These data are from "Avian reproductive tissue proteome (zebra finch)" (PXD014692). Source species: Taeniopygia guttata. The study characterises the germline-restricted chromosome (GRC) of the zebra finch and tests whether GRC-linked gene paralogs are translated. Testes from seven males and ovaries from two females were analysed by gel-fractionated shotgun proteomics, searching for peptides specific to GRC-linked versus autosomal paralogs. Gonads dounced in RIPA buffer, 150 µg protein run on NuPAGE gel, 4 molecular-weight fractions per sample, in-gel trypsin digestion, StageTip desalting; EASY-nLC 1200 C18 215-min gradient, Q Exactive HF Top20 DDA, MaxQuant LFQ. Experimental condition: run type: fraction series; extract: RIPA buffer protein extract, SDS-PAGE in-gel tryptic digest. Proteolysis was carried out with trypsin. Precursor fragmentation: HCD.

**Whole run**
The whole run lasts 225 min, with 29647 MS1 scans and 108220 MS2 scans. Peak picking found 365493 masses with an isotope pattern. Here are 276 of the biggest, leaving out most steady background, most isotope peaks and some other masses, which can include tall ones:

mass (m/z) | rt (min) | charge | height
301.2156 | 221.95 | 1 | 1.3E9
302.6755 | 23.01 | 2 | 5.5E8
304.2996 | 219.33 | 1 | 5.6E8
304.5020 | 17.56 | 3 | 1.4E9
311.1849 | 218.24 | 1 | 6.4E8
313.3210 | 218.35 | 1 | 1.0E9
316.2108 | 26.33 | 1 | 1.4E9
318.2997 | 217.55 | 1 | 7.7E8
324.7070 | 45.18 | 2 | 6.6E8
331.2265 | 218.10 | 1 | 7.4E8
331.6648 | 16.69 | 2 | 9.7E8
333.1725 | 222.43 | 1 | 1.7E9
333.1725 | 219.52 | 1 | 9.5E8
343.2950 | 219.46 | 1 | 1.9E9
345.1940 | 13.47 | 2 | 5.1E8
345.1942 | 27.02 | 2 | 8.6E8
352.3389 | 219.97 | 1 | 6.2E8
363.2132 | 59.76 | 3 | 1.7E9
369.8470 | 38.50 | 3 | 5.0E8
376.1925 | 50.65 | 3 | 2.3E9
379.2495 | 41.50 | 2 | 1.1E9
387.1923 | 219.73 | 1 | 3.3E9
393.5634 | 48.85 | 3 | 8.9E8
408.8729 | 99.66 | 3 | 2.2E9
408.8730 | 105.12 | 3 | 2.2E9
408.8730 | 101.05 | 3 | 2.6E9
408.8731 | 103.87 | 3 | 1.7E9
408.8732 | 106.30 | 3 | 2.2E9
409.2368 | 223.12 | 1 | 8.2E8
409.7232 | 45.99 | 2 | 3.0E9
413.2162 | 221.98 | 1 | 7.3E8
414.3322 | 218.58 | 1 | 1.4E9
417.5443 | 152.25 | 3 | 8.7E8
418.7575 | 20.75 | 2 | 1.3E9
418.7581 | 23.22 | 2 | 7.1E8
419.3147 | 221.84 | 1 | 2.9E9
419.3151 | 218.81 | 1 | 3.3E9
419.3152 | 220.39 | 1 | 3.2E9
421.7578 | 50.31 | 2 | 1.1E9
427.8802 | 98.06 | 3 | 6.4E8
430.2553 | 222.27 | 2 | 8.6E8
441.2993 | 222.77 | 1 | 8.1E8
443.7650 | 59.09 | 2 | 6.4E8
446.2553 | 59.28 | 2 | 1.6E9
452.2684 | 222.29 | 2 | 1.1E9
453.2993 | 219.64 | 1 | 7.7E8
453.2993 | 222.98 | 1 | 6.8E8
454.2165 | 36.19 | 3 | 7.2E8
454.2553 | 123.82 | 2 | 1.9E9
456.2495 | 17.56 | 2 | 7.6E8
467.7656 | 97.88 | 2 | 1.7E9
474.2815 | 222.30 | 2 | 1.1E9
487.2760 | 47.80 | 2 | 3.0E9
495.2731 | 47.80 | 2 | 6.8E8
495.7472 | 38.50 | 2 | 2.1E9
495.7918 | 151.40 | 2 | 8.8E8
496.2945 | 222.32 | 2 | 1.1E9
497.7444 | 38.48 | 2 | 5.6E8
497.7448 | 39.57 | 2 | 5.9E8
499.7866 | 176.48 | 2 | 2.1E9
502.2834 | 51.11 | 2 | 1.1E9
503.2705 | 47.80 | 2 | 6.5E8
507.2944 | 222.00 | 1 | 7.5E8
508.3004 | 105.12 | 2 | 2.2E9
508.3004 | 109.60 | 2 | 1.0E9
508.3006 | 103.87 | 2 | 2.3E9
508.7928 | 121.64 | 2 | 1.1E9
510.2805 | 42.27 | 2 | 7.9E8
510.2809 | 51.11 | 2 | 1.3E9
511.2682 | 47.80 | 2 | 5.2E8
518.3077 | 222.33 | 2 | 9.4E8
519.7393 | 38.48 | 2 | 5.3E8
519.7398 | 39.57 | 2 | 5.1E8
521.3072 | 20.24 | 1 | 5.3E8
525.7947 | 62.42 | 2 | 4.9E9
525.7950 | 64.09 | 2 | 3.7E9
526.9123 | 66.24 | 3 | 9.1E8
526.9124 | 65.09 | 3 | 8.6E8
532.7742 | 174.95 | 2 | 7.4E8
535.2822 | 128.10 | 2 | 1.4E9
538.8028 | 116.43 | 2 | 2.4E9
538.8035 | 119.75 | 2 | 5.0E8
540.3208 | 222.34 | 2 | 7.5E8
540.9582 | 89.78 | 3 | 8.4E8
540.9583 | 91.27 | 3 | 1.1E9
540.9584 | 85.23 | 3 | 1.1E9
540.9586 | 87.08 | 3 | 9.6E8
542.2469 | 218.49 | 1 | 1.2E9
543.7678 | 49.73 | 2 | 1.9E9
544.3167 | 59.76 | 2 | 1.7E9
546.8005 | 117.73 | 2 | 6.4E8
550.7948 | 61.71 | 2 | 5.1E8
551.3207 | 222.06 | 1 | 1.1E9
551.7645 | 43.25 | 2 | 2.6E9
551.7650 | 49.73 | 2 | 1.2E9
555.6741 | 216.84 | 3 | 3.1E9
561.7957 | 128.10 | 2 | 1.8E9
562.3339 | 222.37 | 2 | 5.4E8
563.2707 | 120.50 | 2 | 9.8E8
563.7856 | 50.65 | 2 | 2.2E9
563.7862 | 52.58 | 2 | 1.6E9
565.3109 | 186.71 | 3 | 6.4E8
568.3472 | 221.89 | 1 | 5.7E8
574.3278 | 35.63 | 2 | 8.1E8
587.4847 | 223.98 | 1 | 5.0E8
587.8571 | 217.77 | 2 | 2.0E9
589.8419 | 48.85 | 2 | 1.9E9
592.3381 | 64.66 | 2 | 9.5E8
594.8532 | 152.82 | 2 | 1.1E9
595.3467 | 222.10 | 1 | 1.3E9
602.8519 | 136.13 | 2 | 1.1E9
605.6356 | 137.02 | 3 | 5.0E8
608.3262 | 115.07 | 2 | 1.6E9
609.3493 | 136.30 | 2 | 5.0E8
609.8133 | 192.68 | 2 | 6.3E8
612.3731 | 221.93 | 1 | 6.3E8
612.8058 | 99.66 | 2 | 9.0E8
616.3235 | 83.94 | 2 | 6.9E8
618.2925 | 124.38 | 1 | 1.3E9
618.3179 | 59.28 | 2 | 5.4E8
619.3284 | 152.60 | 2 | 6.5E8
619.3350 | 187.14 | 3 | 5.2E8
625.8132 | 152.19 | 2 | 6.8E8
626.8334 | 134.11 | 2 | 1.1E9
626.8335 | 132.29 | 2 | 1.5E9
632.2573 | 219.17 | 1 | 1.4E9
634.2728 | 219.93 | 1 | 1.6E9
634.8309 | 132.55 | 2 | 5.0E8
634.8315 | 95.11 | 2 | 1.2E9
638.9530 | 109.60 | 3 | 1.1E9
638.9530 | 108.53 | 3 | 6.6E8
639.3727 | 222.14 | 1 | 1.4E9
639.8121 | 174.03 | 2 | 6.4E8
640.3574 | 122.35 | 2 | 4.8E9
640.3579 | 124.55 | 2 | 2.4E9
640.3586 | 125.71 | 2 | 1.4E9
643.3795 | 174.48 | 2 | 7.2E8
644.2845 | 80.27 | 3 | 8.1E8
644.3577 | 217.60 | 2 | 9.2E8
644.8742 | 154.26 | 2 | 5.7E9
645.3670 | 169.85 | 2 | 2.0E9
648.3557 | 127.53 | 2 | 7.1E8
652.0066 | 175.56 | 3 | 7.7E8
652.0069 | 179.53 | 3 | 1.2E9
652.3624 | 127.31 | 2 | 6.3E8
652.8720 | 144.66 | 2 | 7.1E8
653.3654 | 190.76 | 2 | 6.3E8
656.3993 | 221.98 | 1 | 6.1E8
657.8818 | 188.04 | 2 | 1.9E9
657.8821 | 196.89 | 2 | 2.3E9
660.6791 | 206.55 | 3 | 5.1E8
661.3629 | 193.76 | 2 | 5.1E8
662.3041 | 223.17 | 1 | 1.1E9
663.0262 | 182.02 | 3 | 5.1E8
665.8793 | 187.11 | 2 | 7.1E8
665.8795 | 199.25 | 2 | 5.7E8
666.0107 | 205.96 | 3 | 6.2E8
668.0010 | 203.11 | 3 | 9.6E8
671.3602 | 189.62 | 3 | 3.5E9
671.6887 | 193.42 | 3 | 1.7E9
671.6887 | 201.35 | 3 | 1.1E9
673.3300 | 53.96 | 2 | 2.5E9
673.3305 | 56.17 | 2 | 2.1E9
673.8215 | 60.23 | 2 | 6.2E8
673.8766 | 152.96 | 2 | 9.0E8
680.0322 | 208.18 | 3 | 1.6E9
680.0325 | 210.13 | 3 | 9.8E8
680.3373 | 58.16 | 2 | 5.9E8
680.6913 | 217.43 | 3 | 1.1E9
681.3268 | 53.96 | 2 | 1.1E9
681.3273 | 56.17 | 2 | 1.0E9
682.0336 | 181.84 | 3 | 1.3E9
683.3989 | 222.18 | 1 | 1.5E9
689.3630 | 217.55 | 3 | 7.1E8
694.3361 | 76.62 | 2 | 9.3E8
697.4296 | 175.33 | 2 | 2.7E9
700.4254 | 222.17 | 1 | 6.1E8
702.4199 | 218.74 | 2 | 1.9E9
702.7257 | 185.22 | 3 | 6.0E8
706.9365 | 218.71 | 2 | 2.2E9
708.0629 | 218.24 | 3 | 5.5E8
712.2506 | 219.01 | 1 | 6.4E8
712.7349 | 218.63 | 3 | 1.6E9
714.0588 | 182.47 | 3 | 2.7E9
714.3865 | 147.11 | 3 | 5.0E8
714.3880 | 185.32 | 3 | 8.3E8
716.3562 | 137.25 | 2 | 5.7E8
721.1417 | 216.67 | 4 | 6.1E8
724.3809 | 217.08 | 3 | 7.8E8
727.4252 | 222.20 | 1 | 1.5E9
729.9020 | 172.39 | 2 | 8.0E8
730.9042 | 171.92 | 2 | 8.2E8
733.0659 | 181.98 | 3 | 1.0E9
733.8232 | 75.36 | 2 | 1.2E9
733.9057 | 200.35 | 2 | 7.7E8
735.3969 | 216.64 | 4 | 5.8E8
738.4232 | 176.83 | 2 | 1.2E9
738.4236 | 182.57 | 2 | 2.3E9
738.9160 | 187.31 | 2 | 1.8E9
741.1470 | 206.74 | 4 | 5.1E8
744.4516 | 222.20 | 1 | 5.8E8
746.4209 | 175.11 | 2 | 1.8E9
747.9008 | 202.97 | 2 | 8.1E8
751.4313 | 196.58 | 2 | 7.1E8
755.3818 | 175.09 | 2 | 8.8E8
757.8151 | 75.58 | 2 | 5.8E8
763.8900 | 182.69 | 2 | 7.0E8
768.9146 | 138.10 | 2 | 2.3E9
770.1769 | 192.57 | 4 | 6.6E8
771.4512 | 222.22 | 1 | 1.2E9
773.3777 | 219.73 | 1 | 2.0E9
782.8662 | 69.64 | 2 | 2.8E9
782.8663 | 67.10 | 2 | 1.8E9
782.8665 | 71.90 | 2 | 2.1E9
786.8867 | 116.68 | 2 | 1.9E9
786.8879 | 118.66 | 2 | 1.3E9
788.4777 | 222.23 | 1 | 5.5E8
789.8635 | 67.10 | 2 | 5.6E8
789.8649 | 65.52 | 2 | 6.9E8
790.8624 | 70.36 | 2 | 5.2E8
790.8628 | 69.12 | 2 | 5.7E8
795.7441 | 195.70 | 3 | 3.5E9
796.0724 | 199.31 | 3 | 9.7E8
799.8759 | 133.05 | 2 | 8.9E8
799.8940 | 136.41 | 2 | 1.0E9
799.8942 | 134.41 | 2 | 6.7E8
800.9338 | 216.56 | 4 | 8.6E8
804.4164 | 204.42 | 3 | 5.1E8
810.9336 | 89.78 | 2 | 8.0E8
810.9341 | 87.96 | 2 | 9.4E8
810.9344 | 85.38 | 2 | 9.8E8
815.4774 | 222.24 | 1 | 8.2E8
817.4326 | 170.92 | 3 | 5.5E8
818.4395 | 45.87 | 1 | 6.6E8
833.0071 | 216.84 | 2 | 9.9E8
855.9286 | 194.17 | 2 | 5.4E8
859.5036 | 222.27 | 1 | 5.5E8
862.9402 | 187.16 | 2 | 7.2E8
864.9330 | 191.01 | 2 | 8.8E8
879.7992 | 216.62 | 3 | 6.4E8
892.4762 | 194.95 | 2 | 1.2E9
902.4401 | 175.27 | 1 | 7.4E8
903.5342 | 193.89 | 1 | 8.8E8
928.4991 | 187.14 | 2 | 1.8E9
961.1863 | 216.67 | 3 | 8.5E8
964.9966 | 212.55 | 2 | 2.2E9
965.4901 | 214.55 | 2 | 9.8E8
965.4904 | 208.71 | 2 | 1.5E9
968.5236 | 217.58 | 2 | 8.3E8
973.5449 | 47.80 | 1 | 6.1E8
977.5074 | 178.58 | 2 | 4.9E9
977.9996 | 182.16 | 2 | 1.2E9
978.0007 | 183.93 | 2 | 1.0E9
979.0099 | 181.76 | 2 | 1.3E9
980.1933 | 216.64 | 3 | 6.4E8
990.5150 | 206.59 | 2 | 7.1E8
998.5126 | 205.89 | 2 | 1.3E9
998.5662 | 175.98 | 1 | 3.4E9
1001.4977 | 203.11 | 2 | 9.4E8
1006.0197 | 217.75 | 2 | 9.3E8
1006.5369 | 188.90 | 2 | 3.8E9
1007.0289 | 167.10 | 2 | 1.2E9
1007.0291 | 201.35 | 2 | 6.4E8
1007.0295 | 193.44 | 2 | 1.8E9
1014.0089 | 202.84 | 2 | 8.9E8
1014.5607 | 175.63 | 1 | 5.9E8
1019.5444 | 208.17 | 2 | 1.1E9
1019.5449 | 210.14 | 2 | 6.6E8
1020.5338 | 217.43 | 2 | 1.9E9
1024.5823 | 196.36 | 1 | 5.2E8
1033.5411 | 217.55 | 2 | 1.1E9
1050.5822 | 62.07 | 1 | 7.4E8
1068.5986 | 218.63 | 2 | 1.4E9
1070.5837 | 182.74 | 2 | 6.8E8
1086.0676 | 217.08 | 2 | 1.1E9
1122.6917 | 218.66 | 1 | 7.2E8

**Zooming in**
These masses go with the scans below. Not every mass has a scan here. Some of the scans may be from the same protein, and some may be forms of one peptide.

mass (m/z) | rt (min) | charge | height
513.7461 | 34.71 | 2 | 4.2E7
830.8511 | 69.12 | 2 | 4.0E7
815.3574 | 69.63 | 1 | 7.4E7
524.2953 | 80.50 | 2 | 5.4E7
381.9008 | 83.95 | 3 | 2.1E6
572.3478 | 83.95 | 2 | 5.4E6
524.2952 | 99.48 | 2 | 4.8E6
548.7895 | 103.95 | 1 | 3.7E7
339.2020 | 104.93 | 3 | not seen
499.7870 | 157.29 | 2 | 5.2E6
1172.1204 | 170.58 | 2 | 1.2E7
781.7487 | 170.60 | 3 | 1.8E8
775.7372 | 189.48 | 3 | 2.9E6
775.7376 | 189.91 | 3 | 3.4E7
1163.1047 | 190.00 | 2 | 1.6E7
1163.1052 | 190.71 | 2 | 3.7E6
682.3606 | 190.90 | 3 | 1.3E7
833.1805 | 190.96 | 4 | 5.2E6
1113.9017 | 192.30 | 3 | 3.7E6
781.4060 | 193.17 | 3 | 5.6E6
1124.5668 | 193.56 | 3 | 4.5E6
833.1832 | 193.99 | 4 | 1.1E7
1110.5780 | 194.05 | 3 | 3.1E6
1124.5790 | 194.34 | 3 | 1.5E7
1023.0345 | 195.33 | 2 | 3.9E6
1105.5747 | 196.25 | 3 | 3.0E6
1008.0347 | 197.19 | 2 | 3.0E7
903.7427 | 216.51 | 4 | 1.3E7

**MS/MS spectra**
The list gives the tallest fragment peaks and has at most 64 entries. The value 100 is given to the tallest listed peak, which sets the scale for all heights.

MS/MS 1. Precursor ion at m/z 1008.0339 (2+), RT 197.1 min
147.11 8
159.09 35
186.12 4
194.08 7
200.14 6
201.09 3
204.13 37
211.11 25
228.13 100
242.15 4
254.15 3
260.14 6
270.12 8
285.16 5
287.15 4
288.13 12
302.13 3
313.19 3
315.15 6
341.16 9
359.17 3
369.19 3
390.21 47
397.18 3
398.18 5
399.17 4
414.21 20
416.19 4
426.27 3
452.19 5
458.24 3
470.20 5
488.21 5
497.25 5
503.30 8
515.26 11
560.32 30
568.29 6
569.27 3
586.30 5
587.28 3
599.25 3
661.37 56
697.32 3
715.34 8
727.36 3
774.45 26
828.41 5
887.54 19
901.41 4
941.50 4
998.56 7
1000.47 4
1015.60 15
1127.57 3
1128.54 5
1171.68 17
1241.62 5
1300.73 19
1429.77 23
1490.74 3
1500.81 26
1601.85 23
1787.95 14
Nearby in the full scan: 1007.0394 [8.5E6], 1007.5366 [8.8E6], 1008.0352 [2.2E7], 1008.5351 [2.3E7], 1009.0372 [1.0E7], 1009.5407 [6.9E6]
Ranked matches:
1) VQWTAEEK(fo)QLITGLWGK	strong, 90%
Assignments: y1 147.11 | imm. W 159.09 | y2-18 186.12 | a2 200.14 | AE internal 201.09 | y2 204.13 | b2-17 211.11 | b2 228.13 | QL internal 242.15 | WT-28 internal 260.14 | WT-18 internal 270.12 | K(fo)Q internal 285.16 | QW-28 internal 287.15 | WT internal 288.13 | TAE internal 302.13 | QW internal 315.15 | WTA-18 internal 341.16 | WTA internal 359.17 | y3 390.21 | QWT-18 internal 398.18 | b3 414.21 | QWT internal 416.19 | TGLW internal 458.24 | WTAE internal 488.21 | b4-18 497.25 | y4 503.30 | b4 515.26 | y5 560.32 | b5-18 568.29 | b5-17 569.27 | b5 586.30 | y6 661.37 | b6-18 697.32 | b6 715.34 | y7 774.45 | y8 887.54 | y9-17 998.56 | b8 1000.47 | y9 1015.60 | b9 1128.54 | y10 1171.68 | b10 1241.62 | y11 1300.73 | y12 1429.77 | y13 1500.81 | y14 1601.85 | y15 1787.95

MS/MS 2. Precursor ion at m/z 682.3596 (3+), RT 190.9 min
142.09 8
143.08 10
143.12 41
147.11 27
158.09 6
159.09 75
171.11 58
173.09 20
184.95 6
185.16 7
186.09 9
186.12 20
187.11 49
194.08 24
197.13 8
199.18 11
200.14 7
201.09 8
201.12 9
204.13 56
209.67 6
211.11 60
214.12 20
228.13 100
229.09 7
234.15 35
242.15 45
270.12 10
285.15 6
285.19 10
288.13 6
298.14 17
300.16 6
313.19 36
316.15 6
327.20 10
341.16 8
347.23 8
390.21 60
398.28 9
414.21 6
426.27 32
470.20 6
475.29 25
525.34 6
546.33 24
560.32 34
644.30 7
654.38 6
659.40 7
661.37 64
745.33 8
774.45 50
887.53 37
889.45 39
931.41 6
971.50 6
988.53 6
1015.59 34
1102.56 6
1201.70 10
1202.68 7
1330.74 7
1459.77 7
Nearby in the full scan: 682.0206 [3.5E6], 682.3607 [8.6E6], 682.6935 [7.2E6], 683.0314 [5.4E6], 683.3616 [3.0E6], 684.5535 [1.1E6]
Compared with scan 1, the neutral mass is about 30.00 Da heavier. Recurring here: scan 1's y1, y2, y3, y5, y6, y7, y8 and y9. Shifted by that mass: that scan's y10 to 1201.70, y11 to 1330.74, y12 to 1459.77.
Ranked matches:
1) VQWTAEEK(cm)QLITGLWGK	moderate, 75%
2) something unlisted	very weak, 25%
Assignments: GL-28 internal 143.12 | y1 147.11 | imm. W 159.09 | GL internal 171.11 | TA internal 173.09 | y2-18 186.12 | y2-17 187.11 | a2 200.14 | AE internal 201.09 | y2 204.13 | b2-17 211.11 | b2 228.13 | QL internal 242.15 | WT-18 internal 270.12 | WT internal 288.13 | EK(cm)-18 internal 298.14 | EK(cm) internal 316.15 | y3 390.21 | b3 414.21 | y5 560.32 | y6 661.37 | y7 774.45 | y8 887.53 | y9 1015.59 | y10 1201.70 | y11 1330.74 | y12 1459.77

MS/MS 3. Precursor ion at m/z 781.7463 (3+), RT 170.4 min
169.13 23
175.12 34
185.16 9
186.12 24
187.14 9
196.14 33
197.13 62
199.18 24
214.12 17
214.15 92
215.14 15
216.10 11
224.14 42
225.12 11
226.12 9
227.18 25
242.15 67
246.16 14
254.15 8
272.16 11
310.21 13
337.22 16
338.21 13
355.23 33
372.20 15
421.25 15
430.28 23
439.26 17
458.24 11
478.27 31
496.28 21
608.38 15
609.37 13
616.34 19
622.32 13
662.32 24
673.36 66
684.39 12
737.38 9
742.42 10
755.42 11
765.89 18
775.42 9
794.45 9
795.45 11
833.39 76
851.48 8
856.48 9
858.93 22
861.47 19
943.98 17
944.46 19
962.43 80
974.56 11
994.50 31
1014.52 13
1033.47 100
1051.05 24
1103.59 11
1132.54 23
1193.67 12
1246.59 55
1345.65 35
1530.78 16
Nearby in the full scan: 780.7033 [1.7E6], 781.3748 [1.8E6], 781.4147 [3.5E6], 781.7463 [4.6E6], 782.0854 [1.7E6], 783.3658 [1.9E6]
Ranked matches:
1) QLITGLWGKVNVAEC(cam)GGEALAR picked at isotope +1	very strong, 99%
Assignments: y1 175.12 | GK internal 186.12 | IT-28 internal 187.14 | IT-18 internal 197.13 | LI-28 internal 199.18 | VN internal 214.12 | a2 214.15 | IT internal 215.14 | b2-18 224.14 | b2-17 225.12 | LI internal 227.18 | b2 242.15 | y2 246.16 | ITG-18 internal 254.15 | ITG internal 272.16 | b3-18 337.22 | b3-17 338.21 | b3 355.23 | WGK internal 372.20 | y4 430.28 | b4-17 439.26 | TGLW internal 458.24 | b5-17 496.28 | b6-18 608.38 | b6-17 609.37 | y6 616.34 | y7 673.36 | y14(2+) 737.38 | b14(2+) 755.42 | y15(2+) 765.89 | prec-18(3+) 775.42 | b7-18 794.45 | b7-17 795.45 | y8 833.39 | b8-18 851.48 | y16(2+) 858.93 | y18(2+) 943.98 | y9 962.43 | y19(2+) 994.50 | y10 1033.47 | y20(2+) 1051.05 | y11 1132.54 | b11-17 1193.67 | y12 1246.59 | y13 1345.65 | y15 1530.78

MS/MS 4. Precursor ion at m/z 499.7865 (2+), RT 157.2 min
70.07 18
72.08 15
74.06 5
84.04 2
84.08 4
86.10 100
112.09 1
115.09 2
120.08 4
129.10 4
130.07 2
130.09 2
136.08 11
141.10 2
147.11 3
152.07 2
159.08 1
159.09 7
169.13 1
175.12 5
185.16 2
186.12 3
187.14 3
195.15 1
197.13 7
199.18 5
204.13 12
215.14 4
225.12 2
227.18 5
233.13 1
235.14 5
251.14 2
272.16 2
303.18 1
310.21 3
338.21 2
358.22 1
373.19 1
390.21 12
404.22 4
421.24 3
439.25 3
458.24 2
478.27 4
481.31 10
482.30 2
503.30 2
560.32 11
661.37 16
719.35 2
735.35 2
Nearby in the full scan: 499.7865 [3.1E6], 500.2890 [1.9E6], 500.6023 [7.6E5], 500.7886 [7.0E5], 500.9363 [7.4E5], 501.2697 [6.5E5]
Relative to scan 1, this peptide measures about 1016.49 Da lighter. Shared peaks include scan 1's y1, y2, y3, y4, y5 and y6. Shifted by that mass: scan 1's b10 to 225.12 (b2 here).
Ranked matches:
1) (pyro)-QLITGLWGK	very strong, 99%
Assignments: imm. T 74.06 | a1 84.04 | imm. K-17 84.08 | imm. L/I 86.10 | y1-18 129.10 | y1-17 130.09 | y1 147.11 | TG internal 159.08 | imm. W 159.09 | y2-18 186.12 | IT-28 internal 187.14 | a2 197.13 | LI-28 internal 199.18 | y2 204.13 | IT internal 215.14 | b2 225.12 | LI internal 227.18 | ITG internal 272.16 | a3 310.21 | b3 338.21 | y3-17 373.19 | y3 390.21 | b4-18 421.24 | b4 439.25 | TGLW internal 458.24 | b5-18 478.27 | y4 503.30 | y5 560.32 | y6 661.37

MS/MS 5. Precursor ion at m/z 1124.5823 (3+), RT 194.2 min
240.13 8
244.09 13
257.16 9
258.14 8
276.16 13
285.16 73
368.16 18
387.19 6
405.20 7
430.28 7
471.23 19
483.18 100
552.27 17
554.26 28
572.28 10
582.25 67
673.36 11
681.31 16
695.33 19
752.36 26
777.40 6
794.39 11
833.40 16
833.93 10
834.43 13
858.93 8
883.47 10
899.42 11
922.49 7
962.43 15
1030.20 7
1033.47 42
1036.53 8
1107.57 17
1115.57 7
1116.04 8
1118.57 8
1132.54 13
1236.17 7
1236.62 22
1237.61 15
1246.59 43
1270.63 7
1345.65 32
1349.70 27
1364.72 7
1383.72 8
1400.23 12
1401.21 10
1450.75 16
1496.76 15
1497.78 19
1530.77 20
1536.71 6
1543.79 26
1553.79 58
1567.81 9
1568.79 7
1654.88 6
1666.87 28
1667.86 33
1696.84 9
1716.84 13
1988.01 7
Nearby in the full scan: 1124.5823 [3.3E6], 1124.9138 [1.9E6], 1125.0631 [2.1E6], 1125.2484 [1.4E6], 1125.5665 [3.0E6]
Ranked matches: no reliable match

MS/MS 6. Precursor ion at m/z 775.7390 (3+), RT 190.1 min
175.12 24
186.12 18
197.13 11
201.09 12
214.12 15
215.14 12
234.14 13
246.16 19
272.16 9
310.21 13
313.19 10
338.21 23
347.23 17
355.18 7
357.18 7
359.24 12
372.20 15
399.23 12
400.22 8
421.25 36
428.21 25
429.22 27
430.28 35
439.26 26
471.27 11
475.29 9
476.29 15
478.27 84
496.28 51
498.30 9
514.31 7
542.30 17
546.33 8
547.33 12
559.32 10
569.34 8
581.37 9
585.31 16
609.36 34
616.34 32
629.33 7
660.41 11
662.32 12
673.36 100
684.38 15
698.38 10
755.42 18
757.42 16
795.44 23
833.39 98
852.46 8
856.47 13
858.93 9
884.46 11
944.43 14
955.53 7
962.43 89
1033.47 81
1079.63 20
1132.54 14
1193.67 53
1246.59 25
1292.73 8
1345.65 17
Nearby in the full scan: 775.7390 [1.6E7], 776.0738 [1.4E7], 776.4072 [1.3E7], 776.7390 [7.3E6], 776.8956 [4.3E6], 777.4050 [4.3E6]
Ranked matches:
1) (pyro)-QLITGLWGKVNVAEC(cam)GGEALAR	very strong, 99%
Assignments: y1 175.12 | GK internal 186.12 | a2 197.13 | AE internal 201.09 | VN internal 214.12 | IT internal 215.14 | y2 246.16 | ITG internal 272.16 | a3 310.21 | VNV internal 313.19 | b3 338.21 | y3 359.24 | WGK internal 372.20 | GKVN internal 399.23 | b4-18 421.25 | y4 430.28 | b4 439.26 | WGKV internal 471.27 | b5-18 478.27 | b5 496.28 | y5 559.32 | a6 581.37 | b6 609.36 | y6 616.34 | y7 673.36 | b7 795.44 | y8 833.39 | b8 852.46 | y16(2+) 858.93 | y9-18 944.43 | y9 962.43 | y10 1033.47 | b10 1079.63 | y11 1132.54 | b11 1193.67 | y12 1246.59 | b12 1292.73 | y13 1345.65

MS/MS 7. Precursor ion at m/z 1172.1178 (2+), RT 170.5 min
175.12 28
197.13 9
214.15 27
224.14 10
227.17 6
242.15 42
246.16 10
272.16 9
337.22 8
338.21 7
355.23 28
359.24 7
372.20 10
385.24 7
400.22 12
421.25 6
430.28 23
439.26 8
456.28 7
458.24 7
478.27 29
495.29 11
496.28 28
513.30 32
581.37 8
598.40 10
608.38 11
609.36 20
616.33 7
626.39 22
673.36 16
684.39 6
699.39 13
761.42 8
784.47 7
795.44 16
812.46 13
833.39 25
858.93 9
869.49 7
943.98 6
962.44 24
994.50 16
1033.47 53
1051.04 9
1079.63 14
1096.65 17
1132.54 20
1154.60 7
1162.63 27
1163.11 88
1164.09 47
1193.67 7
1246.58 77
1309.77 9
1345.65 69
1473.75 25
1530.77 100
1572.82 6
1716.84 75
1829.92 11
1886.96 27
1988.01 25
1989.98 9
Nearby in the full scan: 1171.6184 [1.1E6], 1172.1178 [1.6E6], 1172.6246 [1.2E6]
Ranked matches:
1) QLITGLWGKVNVAEC(cam)GGEALAR picked at isotope +1	very strong, 99%
Assignments: y1 175.12 | a2 214.15 | b2-18 224.14 | LI internal 227.17 | b2 242.15 | y2 246.16 | ITG internal 272.16 | b3-18 337.22 | b3-17 338.21 | b3 355.23 | y3 359.24 | WGK internal 372.20 | LITG internal 385.24 | y4 430.28 | b4-17 439.26 | b4 456.28 | TGLW internal 458.24 | b5-18 495.29 | b5-17 496.28 | b5 513.30 | b6-18 608.38 | b6-17 609.36 | b6 626.39 | y7 673.36 | a7 784.47 | b7-17 795.44 | b7 812.46 | y8 833.39 | y16(2+) 858.93 | b8 869.49 | y18(2+) 943.98 | y9 962.44 | y19(2+) 994.50 | y10 1033.47 | y20(2+) 1051.04 | b10-17 1079.63 | b10 1096.65 | y11 1132.54 | prec-17(2+) 1163.11 | b11-17 1193.67 | y12 1246.58 | b12 1309.77 | y13 1345.65 | y14 1473.75 | y15 1530.77 | y16 1716.84 | y17 1829.92 | y18 1886.96 | y19 1988.01

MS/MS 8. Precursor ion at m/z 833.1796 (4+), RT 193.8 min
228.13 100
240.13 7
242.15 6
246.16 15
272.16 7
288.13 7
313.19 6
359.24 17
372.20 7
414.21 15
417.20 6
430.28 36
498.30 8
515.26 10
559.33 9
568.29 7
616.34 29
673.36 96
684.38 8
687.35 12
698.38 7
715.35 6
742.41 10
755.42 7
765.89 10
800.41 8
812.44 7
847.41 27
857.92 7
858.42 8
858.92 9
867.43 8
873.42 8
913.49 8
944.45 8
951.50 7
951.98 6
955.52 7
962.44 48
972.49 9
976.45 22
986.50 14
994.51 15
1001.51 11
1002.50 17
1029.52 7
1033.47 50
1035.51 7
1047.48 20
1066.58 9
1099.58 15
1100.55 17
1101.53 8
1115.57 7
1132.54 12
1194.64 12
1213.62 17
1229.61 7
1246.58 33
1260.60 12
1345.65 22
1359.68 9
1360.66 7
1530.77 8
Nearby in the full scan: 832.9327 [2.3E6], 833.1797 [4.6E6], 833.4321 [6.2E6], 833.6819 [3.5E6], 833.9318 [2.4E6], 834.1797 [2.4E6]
Compared with scan 6, this peptide measures about 1004.49 Da heavier. The peaks in common include that scan's y5, y6, y7, y9, y10, y11, y12 and y13.
Ranked matches:
1) VQWTAEEKQLITGLW(ox)GKVNVAEC(cam)GGEALAR	weak, 55%
2) something unlisted	weak, 45%
Assignments: b2 228.13 | QL internal 242.15 | y2 246.16 | ITG internal 272.16 | WT internal 288.13 | VNV internal 313.19 | y3 359.24 | b3 414.21 | y8(2+) 417.20 | y4 430.28 | b4 515.26 | y5 559.33 | b5-18 568.29 | y6 616.34 | y7 673.36 | a6 687.35 | b6 715.35 | y15(2+) 765.89 | y16-18(2+) 857.92 | y16-17(2+) 858.42 | y16-17(2+) isotope 858.92 | y18(2+) 951.98 | y9 962.44 | b8 972.49 | y19(2+) 1002.50 | y10 1033.47 | b19(2+) 1099.58 | b9 1100.55 | y11 1132.54 | b10 1213.62 | y12 1246.58 | y13 1345.65 | y15 1530.77

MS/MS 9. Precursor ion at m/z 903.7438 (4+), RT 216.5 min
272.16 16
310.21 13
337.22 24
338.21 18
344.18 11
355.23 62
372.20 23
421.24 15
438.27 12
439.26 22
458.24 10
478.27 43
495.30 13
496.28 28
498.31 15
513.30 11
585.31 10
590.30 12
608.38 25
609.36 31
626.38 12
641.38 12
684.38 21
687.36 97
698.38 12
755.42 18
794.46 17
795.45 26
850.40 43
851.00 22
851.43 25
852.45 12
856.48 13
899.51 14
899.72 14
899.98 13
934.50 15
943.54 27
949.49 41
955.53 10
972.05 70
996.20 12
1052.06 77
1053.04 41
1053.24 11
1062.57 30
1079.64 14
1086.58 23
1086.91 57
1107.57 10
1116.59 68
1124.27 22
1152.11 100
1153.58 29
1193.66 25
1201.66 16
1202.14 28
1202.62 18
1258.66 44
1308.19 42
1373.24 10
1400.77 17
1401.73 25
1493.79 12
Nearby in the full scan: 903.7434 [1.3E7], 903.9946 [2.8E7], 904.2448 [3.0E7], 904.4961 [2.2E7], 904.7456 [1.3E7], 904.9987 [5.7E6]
Ranked matches:
1) QLITGLWGKVNVAEC(cam)GGEALARLLIVYPWTQR	very strong, 99%
Assignments: ITG internal 272.16 | b3-18 337.22 | b3-17 338.21 | y5(2+) 344.18 | b3 355.23 | WGK internal 372.20 | b4-18 438.27 | b4-17 439.26 | TGLW internal 458.24 | b5-18 495.30 | b5-17 496.28 | b5 513.30 | y4 590.30 | b6-18 608.38 | b6-17 609.36 | b6 626.38 | y5 687.36 | b14(2+) 755.42 | b7-18 794.46 | b7-17 795.45 | b8-17 852.45 | y16(2+) 943.54 | y7 949.49 | y17(2+) 972.05 | y26(3+) 996.20 | y18(2+) 1052.06 | y8 1062.57 | b10-17 1079.64 | y29(3+) 1086.58 | y29(3+) isotope 1086.91 | y19-18(2+) 1107.57 | y19(2+) 1116.59 | y30(3+) 1124.27 | y20(2+) 1152.11 | b11-17 1193.66 | y22(2+) 1258.66 | y23(2+) 1308.19 | b26-17(2+) 1373.24 | y26(2+) 1493.79

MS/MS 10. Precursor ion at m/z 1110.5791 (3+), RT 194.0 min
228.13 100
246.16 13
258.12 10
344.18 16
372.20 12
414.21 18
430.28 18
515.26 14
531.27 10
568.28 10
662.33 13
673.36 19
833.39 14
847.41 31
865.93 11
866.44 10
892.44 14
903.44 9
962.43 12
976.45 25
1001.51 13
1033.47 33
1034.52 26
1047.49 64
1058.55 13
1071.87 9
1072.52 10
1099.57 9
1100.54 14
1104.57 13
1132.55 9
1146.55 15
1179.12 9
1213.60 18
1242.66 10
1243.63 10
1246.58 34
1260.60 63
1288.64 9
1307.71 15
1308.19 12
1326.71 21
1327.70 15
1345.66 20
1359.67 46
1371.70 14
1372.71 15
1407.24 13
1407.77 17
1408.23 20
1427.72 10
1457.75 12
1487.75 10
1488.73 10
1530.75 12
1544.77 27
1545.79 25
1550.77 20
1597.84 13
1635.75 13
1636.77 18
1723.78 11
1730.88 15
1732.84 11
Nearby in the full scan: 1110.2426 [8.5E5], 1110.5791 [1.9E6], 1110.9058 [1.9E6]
Compared with scan 6, this peptide measures about 1004.52 Da heavier. Recurring here: that scan's y4, y7, y8, y9, y10, y11, y12 and y13.
Ranked matches:
1) VQWTAEEKQLITGLW(ox)GKVNVAEC(cam)GGEALAR	strong, 85%
2) something unlisted	very weak, 15%
Assignments: b2 228.13 | y2 246.16 | b3 414.21 | y4 430.28 | b4 515.26 | b5-18 568.28 | y7 673.36 | y8 833.39 | y9 962.43 | y10 1033.47 | b19(2+) 1099.57 | b9 1100.54 | prec-18(3+) 1104.57 | y11 1132.55 | b10 1213.60 | y12 1246.58 | y24(2+) 1308.19 | b11 1326.71 | y13 1345.66 | y25(2+) 1372.71 | y26(2+) 1408.23 | y15 1530.75 | b14 1597.84 | y16 1732.84

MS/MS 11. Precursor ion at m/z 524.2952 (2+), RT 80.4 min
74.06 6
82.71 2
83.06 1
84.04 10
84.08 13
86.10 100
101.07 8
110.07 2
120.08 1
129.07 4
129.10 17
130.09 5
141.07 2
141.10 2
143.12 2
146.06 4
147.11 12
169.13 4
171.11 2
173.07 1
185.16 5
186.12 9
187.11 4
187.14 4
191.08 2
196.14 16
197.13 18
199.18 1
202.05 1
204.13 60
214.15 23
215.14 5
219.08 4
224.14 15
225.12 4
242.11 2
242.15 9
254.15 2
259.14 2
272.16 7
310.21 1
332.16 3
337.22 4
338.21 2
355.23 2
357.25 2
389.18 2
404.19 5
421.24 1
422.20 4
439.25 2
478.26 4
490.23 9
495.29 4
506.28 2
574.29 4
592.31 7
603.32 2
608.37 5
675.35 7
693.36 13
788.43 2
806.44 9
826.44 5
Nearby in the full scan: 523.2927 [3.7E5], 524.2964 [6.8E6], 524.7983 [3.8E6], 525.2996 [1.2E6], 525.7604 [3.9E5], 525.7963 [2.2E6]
Ranked matches:
1) QLITGLW(diox)GK	strong, 90%
Assignments: imm. T 74.06 | imm. Q-17 84.04 | imm. K-17 84.08 | imm. L/I 86.10 | a1 101.07 | y1-18 129.10 | y1-17 130.09 | GL-28 internal 143.12 | y1 147.11 | GL internal 171.11 | y2-18 186.12 | y2-17 187.11 | IT-28 internal 187.14 | IT-18 internal 197.13 | y2 204.13 | a2 214.15 | IT internal 215.14 | b2-18 224.14 | b2-17 225.12 | b2 242.15 | ITG-18 internal 254.15 | ITG internal 272.16 | LW(diox) internal 332.16 | b3-18 337.22 | b3-17 338.21 | b3 355.23 | GLW(diox) internal 389.18 | y3-18 404.19 | y3 422.20 | b4-17 439.25 | TGLW(diox) internal 490.23 | b5-18 495.29 | y5 592.31 | b6-18 608.37 | y6-18 675.35 | y6 693.36 | y7-18 788.43 | y7 806.44 | b7-18 826.44

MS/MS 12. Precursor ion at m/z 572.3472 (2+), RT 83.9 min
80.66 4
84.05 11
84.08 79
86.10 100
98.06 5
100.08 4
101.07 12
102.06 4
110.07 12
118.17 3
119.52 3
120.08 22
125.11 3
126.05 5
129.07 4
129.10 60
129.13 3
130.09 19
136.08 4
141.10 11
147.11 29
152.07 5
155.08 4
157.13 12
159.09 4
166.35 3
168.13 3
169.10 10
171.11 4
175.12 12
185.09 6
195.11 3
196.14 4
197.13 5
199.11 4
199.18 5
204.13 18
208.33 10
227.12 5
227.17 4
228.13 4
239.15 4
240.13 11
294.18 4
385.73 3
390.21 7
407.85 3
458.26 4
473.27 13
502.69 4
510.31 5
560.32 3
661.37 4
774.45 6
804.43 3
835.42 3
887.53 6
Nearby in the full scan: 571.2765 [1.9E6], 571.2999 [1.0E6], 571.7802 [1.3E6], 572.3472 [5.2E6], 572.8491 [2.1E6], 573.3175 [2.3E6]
Against scan 4, this peptide measures about 145.12 Da heavier. Shared peaks include that scan's y1, y2, y3, y5 and y6.
Ranked matches:
1) KQLITGLWGK	very strong, 99%
Assignments: imm. Q-17 84.05 | imm. K-17 84.08 | imm. L/I 86.10 | imm. Q 101.07 | y1-18 129.10 | y1-17 130.09 | y1 147.11 | imm. W 159.09 | y2 204.13 | b2-18 239.15 | b2-17 240.13 | y3 390.21 | y5 560.32 | y6 661.37 | y7 774.45 | y8 887.53

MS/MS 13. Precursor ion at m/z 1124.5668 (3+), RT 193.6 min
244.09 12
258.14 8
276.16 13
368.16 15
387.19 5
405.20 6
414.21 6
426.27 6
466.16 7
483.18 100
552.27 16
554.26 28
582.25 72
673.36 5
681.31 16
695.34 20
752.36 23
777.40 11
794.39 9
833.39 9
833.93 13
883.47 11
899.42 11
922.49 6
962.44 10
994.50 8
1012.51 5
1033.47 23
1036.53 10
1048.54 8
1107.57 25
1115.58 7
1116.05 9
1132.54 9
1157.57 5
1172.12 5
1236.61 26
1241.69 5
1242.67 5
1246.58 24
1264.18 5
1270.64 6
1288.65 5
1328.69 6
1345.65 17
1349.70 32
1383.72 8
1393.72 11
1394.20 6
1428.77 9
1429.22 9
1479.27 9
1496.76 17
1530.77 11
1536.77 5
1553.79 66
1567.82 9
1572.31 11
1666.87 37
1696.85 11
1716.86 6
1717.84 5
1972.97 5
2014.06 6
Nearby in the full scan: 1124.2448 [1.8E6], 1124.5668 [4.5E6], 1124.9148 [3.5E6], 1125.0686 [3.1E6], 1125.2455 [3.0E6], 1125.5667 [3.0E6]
Ranked matches:
1) VQWTAEEK(cm)QLITGLWGKVNVAEC(cam)GGEALAR	very weak, 35%
2) something unlisted	moderate, 65%
Assignments: b3 414.21 | y7 673.36 | y8 833.39 | y9 962.44 | y19(2+) 994.50 | y10 1033.47 | y21(2+) 1107.57 | y11 1132.54 | y12 1246.58 | y13 1345.65 | y25(2+) 1393.72 | y26(2+) 1429.22 | y15 1530.77 | y16 1716.86

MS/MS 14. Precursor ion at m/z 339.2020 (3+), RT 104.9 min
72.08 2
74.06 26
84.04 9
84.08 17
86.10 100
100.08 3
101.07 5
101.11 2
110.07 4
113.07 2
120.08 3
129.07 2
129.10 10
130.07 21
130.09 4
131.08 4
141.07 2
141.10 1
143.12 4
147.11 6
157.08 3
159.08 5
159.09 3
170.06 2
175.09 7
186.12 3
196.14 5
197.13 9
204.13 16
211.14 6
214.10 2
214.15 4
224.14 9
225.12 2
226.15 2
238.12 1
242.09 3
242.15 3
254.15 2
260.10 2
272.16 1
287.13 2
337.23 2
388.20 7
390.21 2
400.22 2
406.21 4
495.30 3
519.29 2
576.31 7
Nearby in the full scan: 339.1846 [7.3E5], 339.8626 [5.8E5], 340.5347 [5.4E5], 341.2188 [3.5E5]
Relative to scan 4, the neutral mass is about 17.03 Da heavier. The peaks in common include scan 4's y1, y2 and y3. Moved by the same mass: that scan's b2 to 242.15.
Ranked matches:
1) QLITGLWGK	strong, 90%
Assignments: y1(2+) 74.06 | imm. Q-17 84.04 | imm. K-17 84.08 | imm. L/I 86.10 | a1 101.07 | imm. K 101.11 | y1-18 129.10 | y1-17 130.09 | TG-28 internal 131.08 | TG-18 internal 141.07 | y1 147.11 | TG internal 159.08 | imm. W 159.09 | y2-18 186.12 | y2 204.13 | a2 214.15 | b2-18 224.14 | b2-17 225.12 | b2 242.15 | ITG-18 internal 254.15 | ITG internal 272.16 | b3-18 337.23 | y3 390.21 | b5-18 495.30

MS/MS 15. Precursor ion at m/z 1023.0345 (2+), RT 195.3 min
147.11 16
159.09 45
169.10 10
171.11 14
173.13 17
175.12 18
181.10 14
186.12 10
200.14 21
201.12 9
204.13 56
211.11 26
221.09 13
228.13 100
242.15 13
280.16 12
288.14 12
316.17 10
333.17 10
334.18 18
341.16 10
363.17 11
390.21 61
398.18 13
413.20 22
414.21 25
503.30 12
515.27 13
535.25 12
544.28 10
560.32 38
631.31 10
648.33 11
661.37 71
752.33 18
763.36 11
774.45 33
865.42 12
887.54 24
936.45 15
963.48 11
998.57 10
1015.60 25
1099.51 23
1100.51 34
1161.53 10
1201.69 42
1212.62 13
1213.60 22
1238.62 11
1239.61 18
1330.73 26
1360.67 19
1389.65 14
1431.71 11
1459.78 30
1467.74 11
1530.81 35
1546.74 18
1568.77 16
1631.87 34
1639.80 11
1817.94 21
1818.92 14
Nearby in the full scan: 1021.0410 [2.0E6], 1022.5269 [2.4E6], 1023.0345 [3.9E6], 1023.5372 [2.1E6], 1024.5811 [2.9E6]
Against scan 1, the neutral mass is about 30.00 Da heavier. Shared peaks include that scan's y2, y3, y4, y5, y6, y7, y8 and y9. Moved by the same mass: scan 1's y10 to 1201.69, y11 to 1330.73, y12 to 1459.78, y13 to 1530.81, y14 to 1631.87.
Ranked matches:
1) VQWTAEEK(cm)QLITGLWGK	moderate, 75%
2) something unlisted	very weak, 25%
Assignments: y1 147.11 | imm. W 159.09 | GL internal 171.11 | y2-18 186.12 | a2 200.14 | y2 204.13 | b2-17 211.11 | b2 228.13 | QL internal 242.15 | WT internal 288.14 | y3 390.21 | b3 414.21 | y4 503.30 | b4 515.27 | y5 560.32 | y6 661.37 | y7 774.45 | y8 887.54 | y9-17 998.57 | y9 1015.60 | y10 1201.69 | y11 1330.73 | y12 1459.78 | b12-18 1467.74 | y13 1530.81 | y14 1631.87 | y15 1817.94

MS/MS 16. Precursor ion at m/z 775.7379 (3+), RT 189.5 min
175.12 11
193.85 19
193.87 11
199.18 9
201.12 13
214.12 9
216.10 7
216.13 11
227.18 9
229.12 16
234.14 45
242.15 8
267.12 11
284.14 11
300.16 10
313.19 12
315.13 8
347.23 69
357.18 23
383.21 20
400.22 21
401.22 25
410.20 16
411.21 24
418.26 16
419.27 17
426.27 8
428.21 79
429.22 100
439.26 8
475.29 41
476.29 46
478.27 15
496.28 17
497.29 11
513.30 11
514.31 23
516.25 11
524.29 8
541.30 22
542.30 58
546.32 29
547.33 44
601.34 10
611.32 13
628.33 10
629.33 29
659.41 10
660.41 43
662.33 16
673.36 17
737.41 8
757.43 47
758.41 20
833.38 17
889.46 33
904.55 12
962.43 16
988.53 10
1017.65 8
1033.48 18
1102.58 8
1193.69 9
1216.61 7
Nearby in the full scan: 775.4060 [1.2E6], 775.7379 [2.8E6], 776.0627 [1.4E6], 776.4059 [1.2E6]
The same precursor as scan 6. Shared peaks include that scan's b4, b5, y1, y7, y9 and y10.
Ranked matches:
1) (pyro)-QLITGLWGKVNVAEC(cam)GGEALAR	strong, 90%
Assignments: y1 175.12 | y6-17(2+) 300.16 | b4 439.26 | b5-18 478.27 | b5 496.28 | y5-17 542.30 | y7 673.36 | y9 962.43 | y10 1033.48

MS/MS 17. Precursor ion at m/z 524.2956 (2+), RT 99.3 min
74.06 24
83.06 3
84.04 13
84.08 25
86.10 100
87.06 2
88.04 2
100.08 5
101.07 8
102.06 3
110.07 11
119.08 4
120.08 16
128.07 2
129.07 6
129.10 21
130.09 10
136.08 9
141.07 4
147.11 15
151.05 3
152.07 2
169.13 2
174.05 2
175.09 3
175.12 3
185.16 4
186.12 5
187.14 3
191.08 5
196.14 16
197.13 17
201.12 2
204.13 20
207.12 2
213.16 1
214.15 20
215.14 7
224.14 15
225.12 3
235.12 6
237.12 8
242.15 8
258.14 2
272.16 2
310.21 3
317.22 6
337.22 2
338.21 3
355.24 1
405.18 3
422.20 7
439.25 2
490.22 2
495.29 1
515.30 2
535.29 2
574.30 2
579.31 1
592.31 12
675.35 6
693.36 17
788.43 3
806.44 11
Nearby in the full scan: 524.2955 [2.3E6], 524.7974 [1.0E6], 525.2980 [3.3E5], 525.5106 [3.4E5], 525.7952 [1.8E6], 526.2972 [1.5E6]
Same precursor as scan 11, but 19 min later. Recurring here: scan 11's b2, b3, y1, y2, y3, y5, y6 and y7.
Ranked matches:
1) QLITGLW(diox)GK	strong, 90%
Assignments: imm. T 74.06 | imm. Q-17 84.04 | imm. K-17 84.08 | imm. L/I 86.10 | a1 101.07 | y1-18 129.10 | y1-17 130.09 | y1 147.11 | y2-18 186.12 | IT-28 internal 187.14 | IT-18 internal 197.13 | y2 204.13 | a2 214.15 | IT internal 215.14 | b2-18 224.14 | b2-17 225.12 | b2 242.15 | ITG internal 272.16 | b3-18 337.22 | b3-17 338.21 | b3 355.24 | y3-17 405.18 | y3 422.20 | b4-17 439.25 | b5-18 495.29 | y4 535.29 | y5 592.31 | y6-18 675.35 | y6 693.36 | y7-18 788.43 | y7 806.44

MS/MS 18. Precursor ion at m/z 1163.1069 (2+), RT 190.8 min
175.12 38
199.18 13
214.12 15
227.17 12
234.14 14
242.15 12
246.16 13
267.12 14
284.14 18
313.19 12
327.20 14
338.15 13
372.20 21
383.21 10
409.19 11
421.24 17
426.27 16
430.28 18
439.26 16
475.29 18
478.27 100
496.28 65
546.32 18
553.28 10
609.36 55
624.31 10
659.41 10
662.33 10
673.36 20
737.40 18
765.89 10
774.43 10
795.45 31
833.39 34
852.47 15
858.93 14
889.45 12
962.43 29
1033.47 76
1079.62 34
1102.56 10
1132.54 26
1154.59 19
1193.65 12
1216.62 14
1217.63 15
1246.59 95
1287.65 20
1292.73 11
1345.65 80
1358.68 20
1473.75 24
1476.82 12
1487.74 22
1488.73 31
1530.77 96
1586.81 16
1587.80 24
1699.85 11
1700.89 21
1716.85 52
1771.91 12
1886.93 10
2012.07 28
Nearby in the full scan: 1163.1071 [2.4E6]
Same neutral mass as scan 6, at another charge. The peaks in common include that scan's y7, y8, y9, y10, y11, y12, y13 and y16(2+).
Ranked matches:
1) (pyro)-QLITGLWGKVNVAEC(cam)GGEALAR	very strong, 99%
Assignments: y1 175.12 | LI-28 internal 199.18 | VN internal 214.12 | LI internal 227.17 | y2 246.16 | VNV internal 313.19 | WGK internal 372.20 | b4-18 421.24 | y4 430.28 | b4 439.26 | b5-18 478.27 | b5 496.28 | b6 609.36 | y7 673.36 | y15(2+) 765.89 | b7 795.45 | y8 833.39 | b8 852.47 | y16(2+) 858.93 | y9 962.43 | y10 1033.47 | b10 1079.62 | y11 1132.54 | prec-17(2+) 1154.59 | y12 1246.59 | b12 1292.73 | y13 1345.65 | y14 1473.75 | y15 1530.77 | y16 1716.85

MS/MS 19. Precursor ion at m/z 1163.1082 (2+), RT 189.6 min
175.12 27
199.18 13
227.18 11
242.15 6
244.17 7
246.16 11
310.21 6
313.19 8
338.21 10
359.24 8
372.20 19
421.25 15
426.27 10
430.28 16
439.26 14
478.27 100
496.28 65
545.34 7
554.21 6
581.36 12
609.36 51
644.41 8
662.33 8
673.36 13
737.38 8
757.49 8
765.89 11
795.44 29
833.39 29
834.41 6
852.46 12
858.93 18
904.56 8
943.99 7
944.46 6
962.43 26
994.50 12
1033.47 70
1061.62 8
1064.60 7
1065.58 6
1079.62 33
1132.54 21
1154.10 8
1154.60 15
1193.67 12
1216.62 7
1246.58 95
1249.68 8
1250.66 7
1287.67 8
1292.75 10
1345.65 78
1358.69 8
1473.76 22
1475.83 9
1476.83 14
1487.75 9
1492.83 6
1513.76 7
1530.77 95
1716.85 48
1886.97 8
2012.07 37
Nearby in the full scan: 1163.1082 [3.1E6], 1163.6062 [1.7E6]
Same precursor as scan 18. Shared peaks include that scan's y11, y12, y13, y14, y15, y15(2+), y16 and y16(2+).
Ranked matches:
1) (pyro)-QLITGLWGKVNVAEC(cam)GGEALAR	very strong, 99%
Assignments: y1 175.12 | LI-28 internal 199.18 | LI internal 227.18 | y2 246.16 | a3 310.21 | VNV internal 313.19 | b3 338.21 | y3 359.24 | WGK internal 372.20 | b4-18 421.25 | y4 430.28 | b4 439.26 | b5-18 478.27 | b5 496.28 | a6 581.36 | b6 609.36 | y7 673.36 | y14(2+) 737.38 | y15(2+) 765.89 | b7 795.44 | y8 833.39 | b8 852.46 | y16(2+) 858.93 | y18(2+) 943.99 | y9 962.43 | y19(2+) 994.50 | y10 1033.47 | b10-18 1061.62 | b10 1079.62 | y11 1132.54 | prec-18(2+) 1154.10 | prec-17(2+) 1154.60 | b11 1193.67 | y12 1246.58 | b12 1292.75 | y13 1345.65 | y14 1473.76 | b14 1492.83 | y15-17 1513.76 | y15 1530.77 | y16 1716.85 | y18 1886.97

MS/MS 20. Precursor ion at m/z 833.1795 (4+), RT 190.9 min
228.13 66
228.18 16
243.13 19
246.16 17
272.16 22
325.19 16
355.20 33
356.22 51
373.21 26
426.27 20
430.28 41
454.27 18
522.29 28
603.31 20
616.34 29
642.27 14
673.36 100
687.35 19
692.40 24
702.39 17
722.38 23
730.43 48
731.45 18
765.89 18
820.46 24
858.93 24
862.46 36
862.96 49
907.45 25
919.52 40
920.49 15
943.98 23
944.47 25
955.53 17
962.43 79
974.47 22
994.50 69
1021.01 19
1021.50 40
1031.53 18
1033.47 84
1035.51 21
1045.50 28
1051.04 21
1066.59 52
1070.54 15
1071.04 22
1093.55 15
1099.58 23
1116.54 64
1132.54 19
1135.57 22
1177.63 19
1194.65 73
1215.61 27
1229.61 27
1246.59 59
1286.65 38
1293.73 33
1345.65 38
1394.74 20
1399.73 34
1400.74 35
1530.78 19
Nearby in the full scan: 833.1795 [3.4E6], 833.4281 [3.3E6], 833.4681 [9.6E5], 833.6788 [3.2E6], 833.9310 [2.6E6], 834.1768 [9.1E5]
The same neutral mass as scan 10, in a different charge state, but 3 min earlier. A modification may sit on another residue here, which would move the fragments between the two sites. The peaks in common include that scan's y4, y7, y9, y10, y11, y12, y13 and y15.
Ranked matches:
1) VQW(ox)TAEEKQLITGLWGKVNVAEC(cam)GGEALAR	moderate, 65%
2) something unlisted	very weak, 35%
Assignments: b2 228.13 | y2 246.16 | ITG internal 272.16 | y4 430.28 | y6 616.34 | y7 673.36 | b12(2+) 722.38 | y15(2+) 765.89 | y16(2+) 858.93 | y18(2+) 943.98 | y9 962.43 | y19(2+) 994.50 | y10 1033.47 | y20(2+) 1051.04 | b19(2+) 1099.58 | b9 1116.54 | y11 1132.54 | b10 1229.61 | y12 1246.59 | y13 1345.65 | y15 1530.78

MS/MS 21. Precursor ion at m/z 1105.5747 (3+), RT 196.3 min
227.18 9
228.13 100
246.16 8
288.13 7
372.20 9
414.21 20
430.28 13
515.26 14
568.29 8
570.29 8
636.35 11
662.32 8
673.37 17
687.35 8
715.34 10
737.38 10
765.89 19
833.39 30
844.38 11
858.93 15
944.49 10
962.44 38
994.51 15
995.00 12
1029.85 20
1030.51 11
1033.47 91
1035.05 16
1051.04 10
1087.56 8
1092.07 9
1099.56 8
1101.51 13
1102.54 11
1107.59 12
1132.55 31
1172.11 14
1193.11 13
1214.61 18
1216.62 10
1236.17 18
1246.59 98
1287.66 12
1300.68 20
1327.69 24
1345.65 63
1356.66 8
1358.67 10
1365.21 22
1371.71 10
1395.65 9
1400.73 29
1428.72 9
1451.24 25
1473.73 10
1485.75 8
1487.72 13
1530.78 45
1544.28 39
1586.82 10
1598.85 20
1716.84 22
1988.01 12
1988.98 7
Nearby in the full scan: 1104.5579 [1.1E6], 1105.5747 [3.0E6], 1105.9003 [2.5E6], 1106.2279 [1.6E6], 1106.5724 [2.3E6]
Against scan 10, this peptide measures about 15.01 Da lighter. The peaks in common include scan 10's y7, y8, y9, y10, y11, y12, y13 and y15. Moved by the same mass, divided by the ion's charge: that scan's b19(2+) to 1092.07, y24(2+) to 1300.68, y25(2+) to 1365.21, y26(2+) to 1400.73.
Ranked matches:
1) VQWTAEEKQ(deam)LITGLWGKVNVAEC(cam)GGEALAR	very strong, 99%
Assignments: LI internal 227.18 | b2 228.13 | y2 246.16 | WT internal 288.13 | WGK internal 372.20 | b3 414.21 | y4 430.28 | b4 515.26 | b5-18 568.29 | y7 673.37 | b6 715.34 | y14(2+) 737.38 | y15(2+) 765.89 | y8 833.39 | b7 844.38 | y16(2+) 858.93 | y9 962.44 | y19(2+) 994.51 | y28(3+) 1029.85 | y10 1033.47 | b18(2+) 1035.05 | y20(2+) 1051.04 | b19(2+) 1092.07 | prec-18(3+) 1099.56 | b9 1101.51 | y21(2+) 1107.59 | y11 1132.55 | y22(2+) 1172.11 | b10 1214.61 | y23(2+) 1236.17 | y12 1246.59 | y24(2+) 1300.68 | b11 1327.69 | y13 1345.65 | y25-17(2+) 1356.66 | y25(2+) 1365.21 | y26(2+) 1400.73 | b12 1428.72 | y27(2+) 1451.24 | y14 1473.73 | b13 1485.75 | y15 1530.78 | y28(2+) 1544.28 | b14 1598.85 | y16 1716.84 | y19 1988.01

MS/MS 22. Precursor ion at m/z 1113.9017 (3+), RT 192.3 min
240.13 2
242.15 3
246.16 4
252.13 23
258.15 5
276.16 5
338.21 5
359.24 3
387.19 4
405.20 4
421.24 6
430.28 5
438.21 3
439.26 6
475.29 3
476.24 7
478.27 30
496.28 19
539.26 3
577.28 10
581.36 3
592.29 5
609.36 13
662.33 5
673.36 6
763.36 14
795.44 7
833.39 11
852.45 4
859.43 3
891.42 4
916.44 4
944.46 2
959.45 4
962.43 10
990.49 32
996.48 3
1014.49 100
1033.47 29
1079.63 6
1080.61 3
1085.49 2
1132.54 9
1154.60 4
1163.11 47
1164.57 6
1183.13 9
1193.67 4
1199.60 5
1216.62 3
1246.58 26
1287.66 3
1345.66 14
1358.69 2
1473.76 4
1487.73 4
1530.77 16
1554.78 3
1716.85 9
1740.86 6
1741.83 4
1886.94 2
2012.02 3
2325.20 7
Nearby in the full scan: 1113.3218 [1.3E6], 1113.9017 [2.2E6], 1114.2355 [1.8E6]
Ranked matches:
1) (+26)-VQWTAEEKQLITGLWGKVNVAEC(cam)GGEALAR	very weak, 30%
2) something unlisted	moderate, 70%
Assignments: y2 246.16 | y3 359.24 | EEK internal 387.19 | y4 430.28 | y7 673.36 | y8 833.39 | y9 962.43 | y10 1033.47 | y11 1132.54 | y22-17(2+) 1163.11 | y12 1246.58 | y13 1345.66 | y14 1473.76 | y15 1530.77 | y16 1716.85 | y18 1886.94 | y22-17 2325.20

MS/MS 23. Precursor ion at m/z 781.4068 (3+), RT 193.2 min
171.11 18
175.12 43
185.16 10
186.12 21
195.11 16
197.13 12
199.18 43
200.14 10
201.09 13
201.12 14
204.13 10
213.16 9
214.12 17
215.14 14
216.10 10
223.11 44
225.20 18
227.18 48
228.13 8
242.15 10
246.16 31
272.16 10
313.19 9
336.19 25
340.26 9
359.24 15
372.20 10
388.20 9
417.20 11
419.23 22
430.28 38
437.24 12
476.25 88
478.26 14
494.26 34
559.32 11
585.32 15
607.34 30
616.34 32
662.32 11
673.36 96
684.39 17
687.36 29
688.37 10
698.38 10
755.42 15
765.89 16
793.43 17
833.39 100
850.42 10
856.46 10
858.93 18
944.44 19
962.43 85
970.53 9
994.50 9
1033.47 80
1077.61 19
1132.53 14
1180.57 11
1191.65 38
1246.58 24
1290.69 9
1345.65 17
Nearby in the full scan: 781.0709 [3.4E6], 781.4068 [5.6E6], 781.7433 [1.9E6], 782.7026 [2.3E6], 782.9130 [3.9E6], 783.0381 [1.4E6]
Relative to scan 19, the neutral mass is about 17.00 Da heavier. Shared peaks include scan 19's y9, y10, y11, y12, y13, y15(2+), y16(2+) and y19(2+).
Ranked matches:
1) QLITGLWGKVNVAEC(cam)GGEALAR	strong, 90%
Assignments: GL internal 171.11 | y1 175.12 | GK internal 186.12 | IT-18 internal 197.13 | LI-28 internal 199.18 | AE internal 201.09 | VN internal 214.12 | IT internal 215.14 | LI internal 227.18 | b2 242.15 | y2 246.16 | ITG internal 272.16 | VNV internal 313.19 | y3 359.24 | WGK internal 372.20 | y8(2+) 417.20 | y4 430.28 | y5 559.32 | y6 616.34 | y7 673.36 | b14(2+) 755.42 | y15(2+) 765.89 | y8 833.39 | y16(2+) 858.93 | y9 962.43 | y19(2+) 994.50 | y10 1033.47 | y11 1132.53 | y12 1246.58 | y13 1345.65

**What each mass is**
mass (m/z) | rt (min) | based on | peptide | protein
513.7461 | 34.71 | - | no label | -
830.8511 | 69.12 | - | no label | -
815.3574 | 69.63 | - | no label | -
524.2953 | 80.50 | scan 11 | QLITGLW(diox)GK | Hemoglobin subunit beta (B5G106) (or a close relative)
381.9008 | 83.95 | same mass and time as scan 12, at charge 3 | KQLITGLWGK | Hemoglobin subunit beta (B5G106) (or a close relative)
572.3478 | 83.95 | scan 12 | KQLITGLWGK | Hemoglobin subunit beta (B5G106) (or a close relative)
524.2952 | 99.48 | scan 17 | QLITGLW(diox)GK | Hemoglobin subunit beta (B5G106) (or a close relative)
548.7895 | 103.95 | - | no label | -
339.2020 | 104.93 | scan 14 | QLITGLWGK | Hemoglobin subunit beta (B5G106) (or a close relative)
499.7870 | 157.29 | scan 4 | (pyro)-QLITGLWGK | Hemoglobin subunit beta (B5G106) (or a close relative)
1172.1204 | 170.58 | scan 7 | QLITGLWGKVNVAEC(cam)GGEALAR picked at isotope +1 | Hemoglobin subunit beta (B5G106) (or a close relative)
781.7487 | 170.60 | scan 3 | QLITGLWGKVNVAEC(cam)GGEALAR picked at isotope +1 | Hemoglobin subunit beta (B5G106) (or a close relative)
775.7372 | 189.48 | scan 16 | (pyro)-QLITGLWGKVNVAEC(cam)GGEALAR | Hemoglobin subunit beta (B5G106) (or a close relative)
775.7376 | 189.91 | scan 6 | (pyro)-QLITGLWGKVNVAEC(cam)GGEALAR | Hemoglobin subunit beta (B5G106) (or a close relative)
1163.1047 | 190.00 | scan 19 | (pyro)-QLITGLWGKVNVAEC(cam)GGEALAR | Hemoglobin subunit beta (B5G106) (or a close relative)
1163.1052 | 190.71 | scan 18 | (pyro)-QLITGLWGKVNVAEC(cam)GGEALAR | Hemoglobin subunit beta (B5G106) (or a close relative)
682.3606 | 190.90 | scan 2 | VQWTAEEK(cm)QLITGLWGK (uncertain) | Hemoglobin subunit beta (B5G106) (or a close relative), if the peptide is right
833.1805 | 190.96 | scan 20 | VQW(ox)TAEEKQLITGLWGKVNVAEC(cam)GGEALAR (uncertain) | Hemoglobin subunit beta (B5G106) (or a close relative), if the peptide is right
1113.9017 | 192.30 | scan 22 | (+26)-VQWTAEEKQLITGLWGKVNVAEC(cam)GGEALAR (only a guess) | Hemoglobin subunit beta (B5G106) (or a close relative), if the peptide is right
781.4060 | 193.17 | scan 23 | QLITGLWGKVNVAEC(cam)GGEALAR | Hemoglobin subunit beta (B5G106) (or a close relative)
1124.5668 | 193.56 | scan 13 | VQWTAEEK(cm)QLITGLWGKVNVAEC(cam)GGEALAR (only a guess) | Hemoglobin subunit beta (B5G106) (or a close relative), if the peptide is right
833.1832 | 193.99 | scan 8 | VQWTAEEKQLITGLW(ox)GKVNVAEC(cam)GGEALAR (uncertain) | Hemoglobin subunit beta (B5G106) (or a close relative), if the peptide is right
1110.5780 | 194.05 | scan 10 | VQWTAEEKQLITGLW(ox)GKVNVAEC(cam)GGEALAR | Hemoglobin subunit beta (B5G106) (or a close relative)
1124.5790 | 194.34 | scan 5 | no label | -
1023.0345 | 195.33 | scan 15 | VQWTAEEK(cm)QLITGLWGK (uncertain) | Hemoglobin subunit beta (B5G106) (or a close relative), if the peptide is right
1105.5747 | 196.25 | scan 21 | VQWTAEEKQ(deam)LITGLWGKVNVAEC(cam)GGEALAR | Hemoglobin subunit beta (B5G106) (or a close relative)
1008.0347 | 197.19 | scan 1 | VQWTAEEK(fo)QLITGLWGK | Hemoglobin subunit beta (B5G106) (or a close relative)
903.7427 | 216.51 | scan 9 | QLITGLWGKVNVAEC(cam)GGEALARLLIVYPWTQR | Hemoglobin subunit beta (B5G106) (or a close relative)

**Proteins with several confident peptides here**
- Scans 1, 3, 4, 6, 7, 9, 10, 11, 12, 14, 16, 17, 18, 19, 21 and 23: 6 peptides of Hemoglobin subunit beta (B5G106). These scans cover residues 2-41 of its 147 residues. Scans 2, 8, 13, 15, 20 and 22 may belong here too.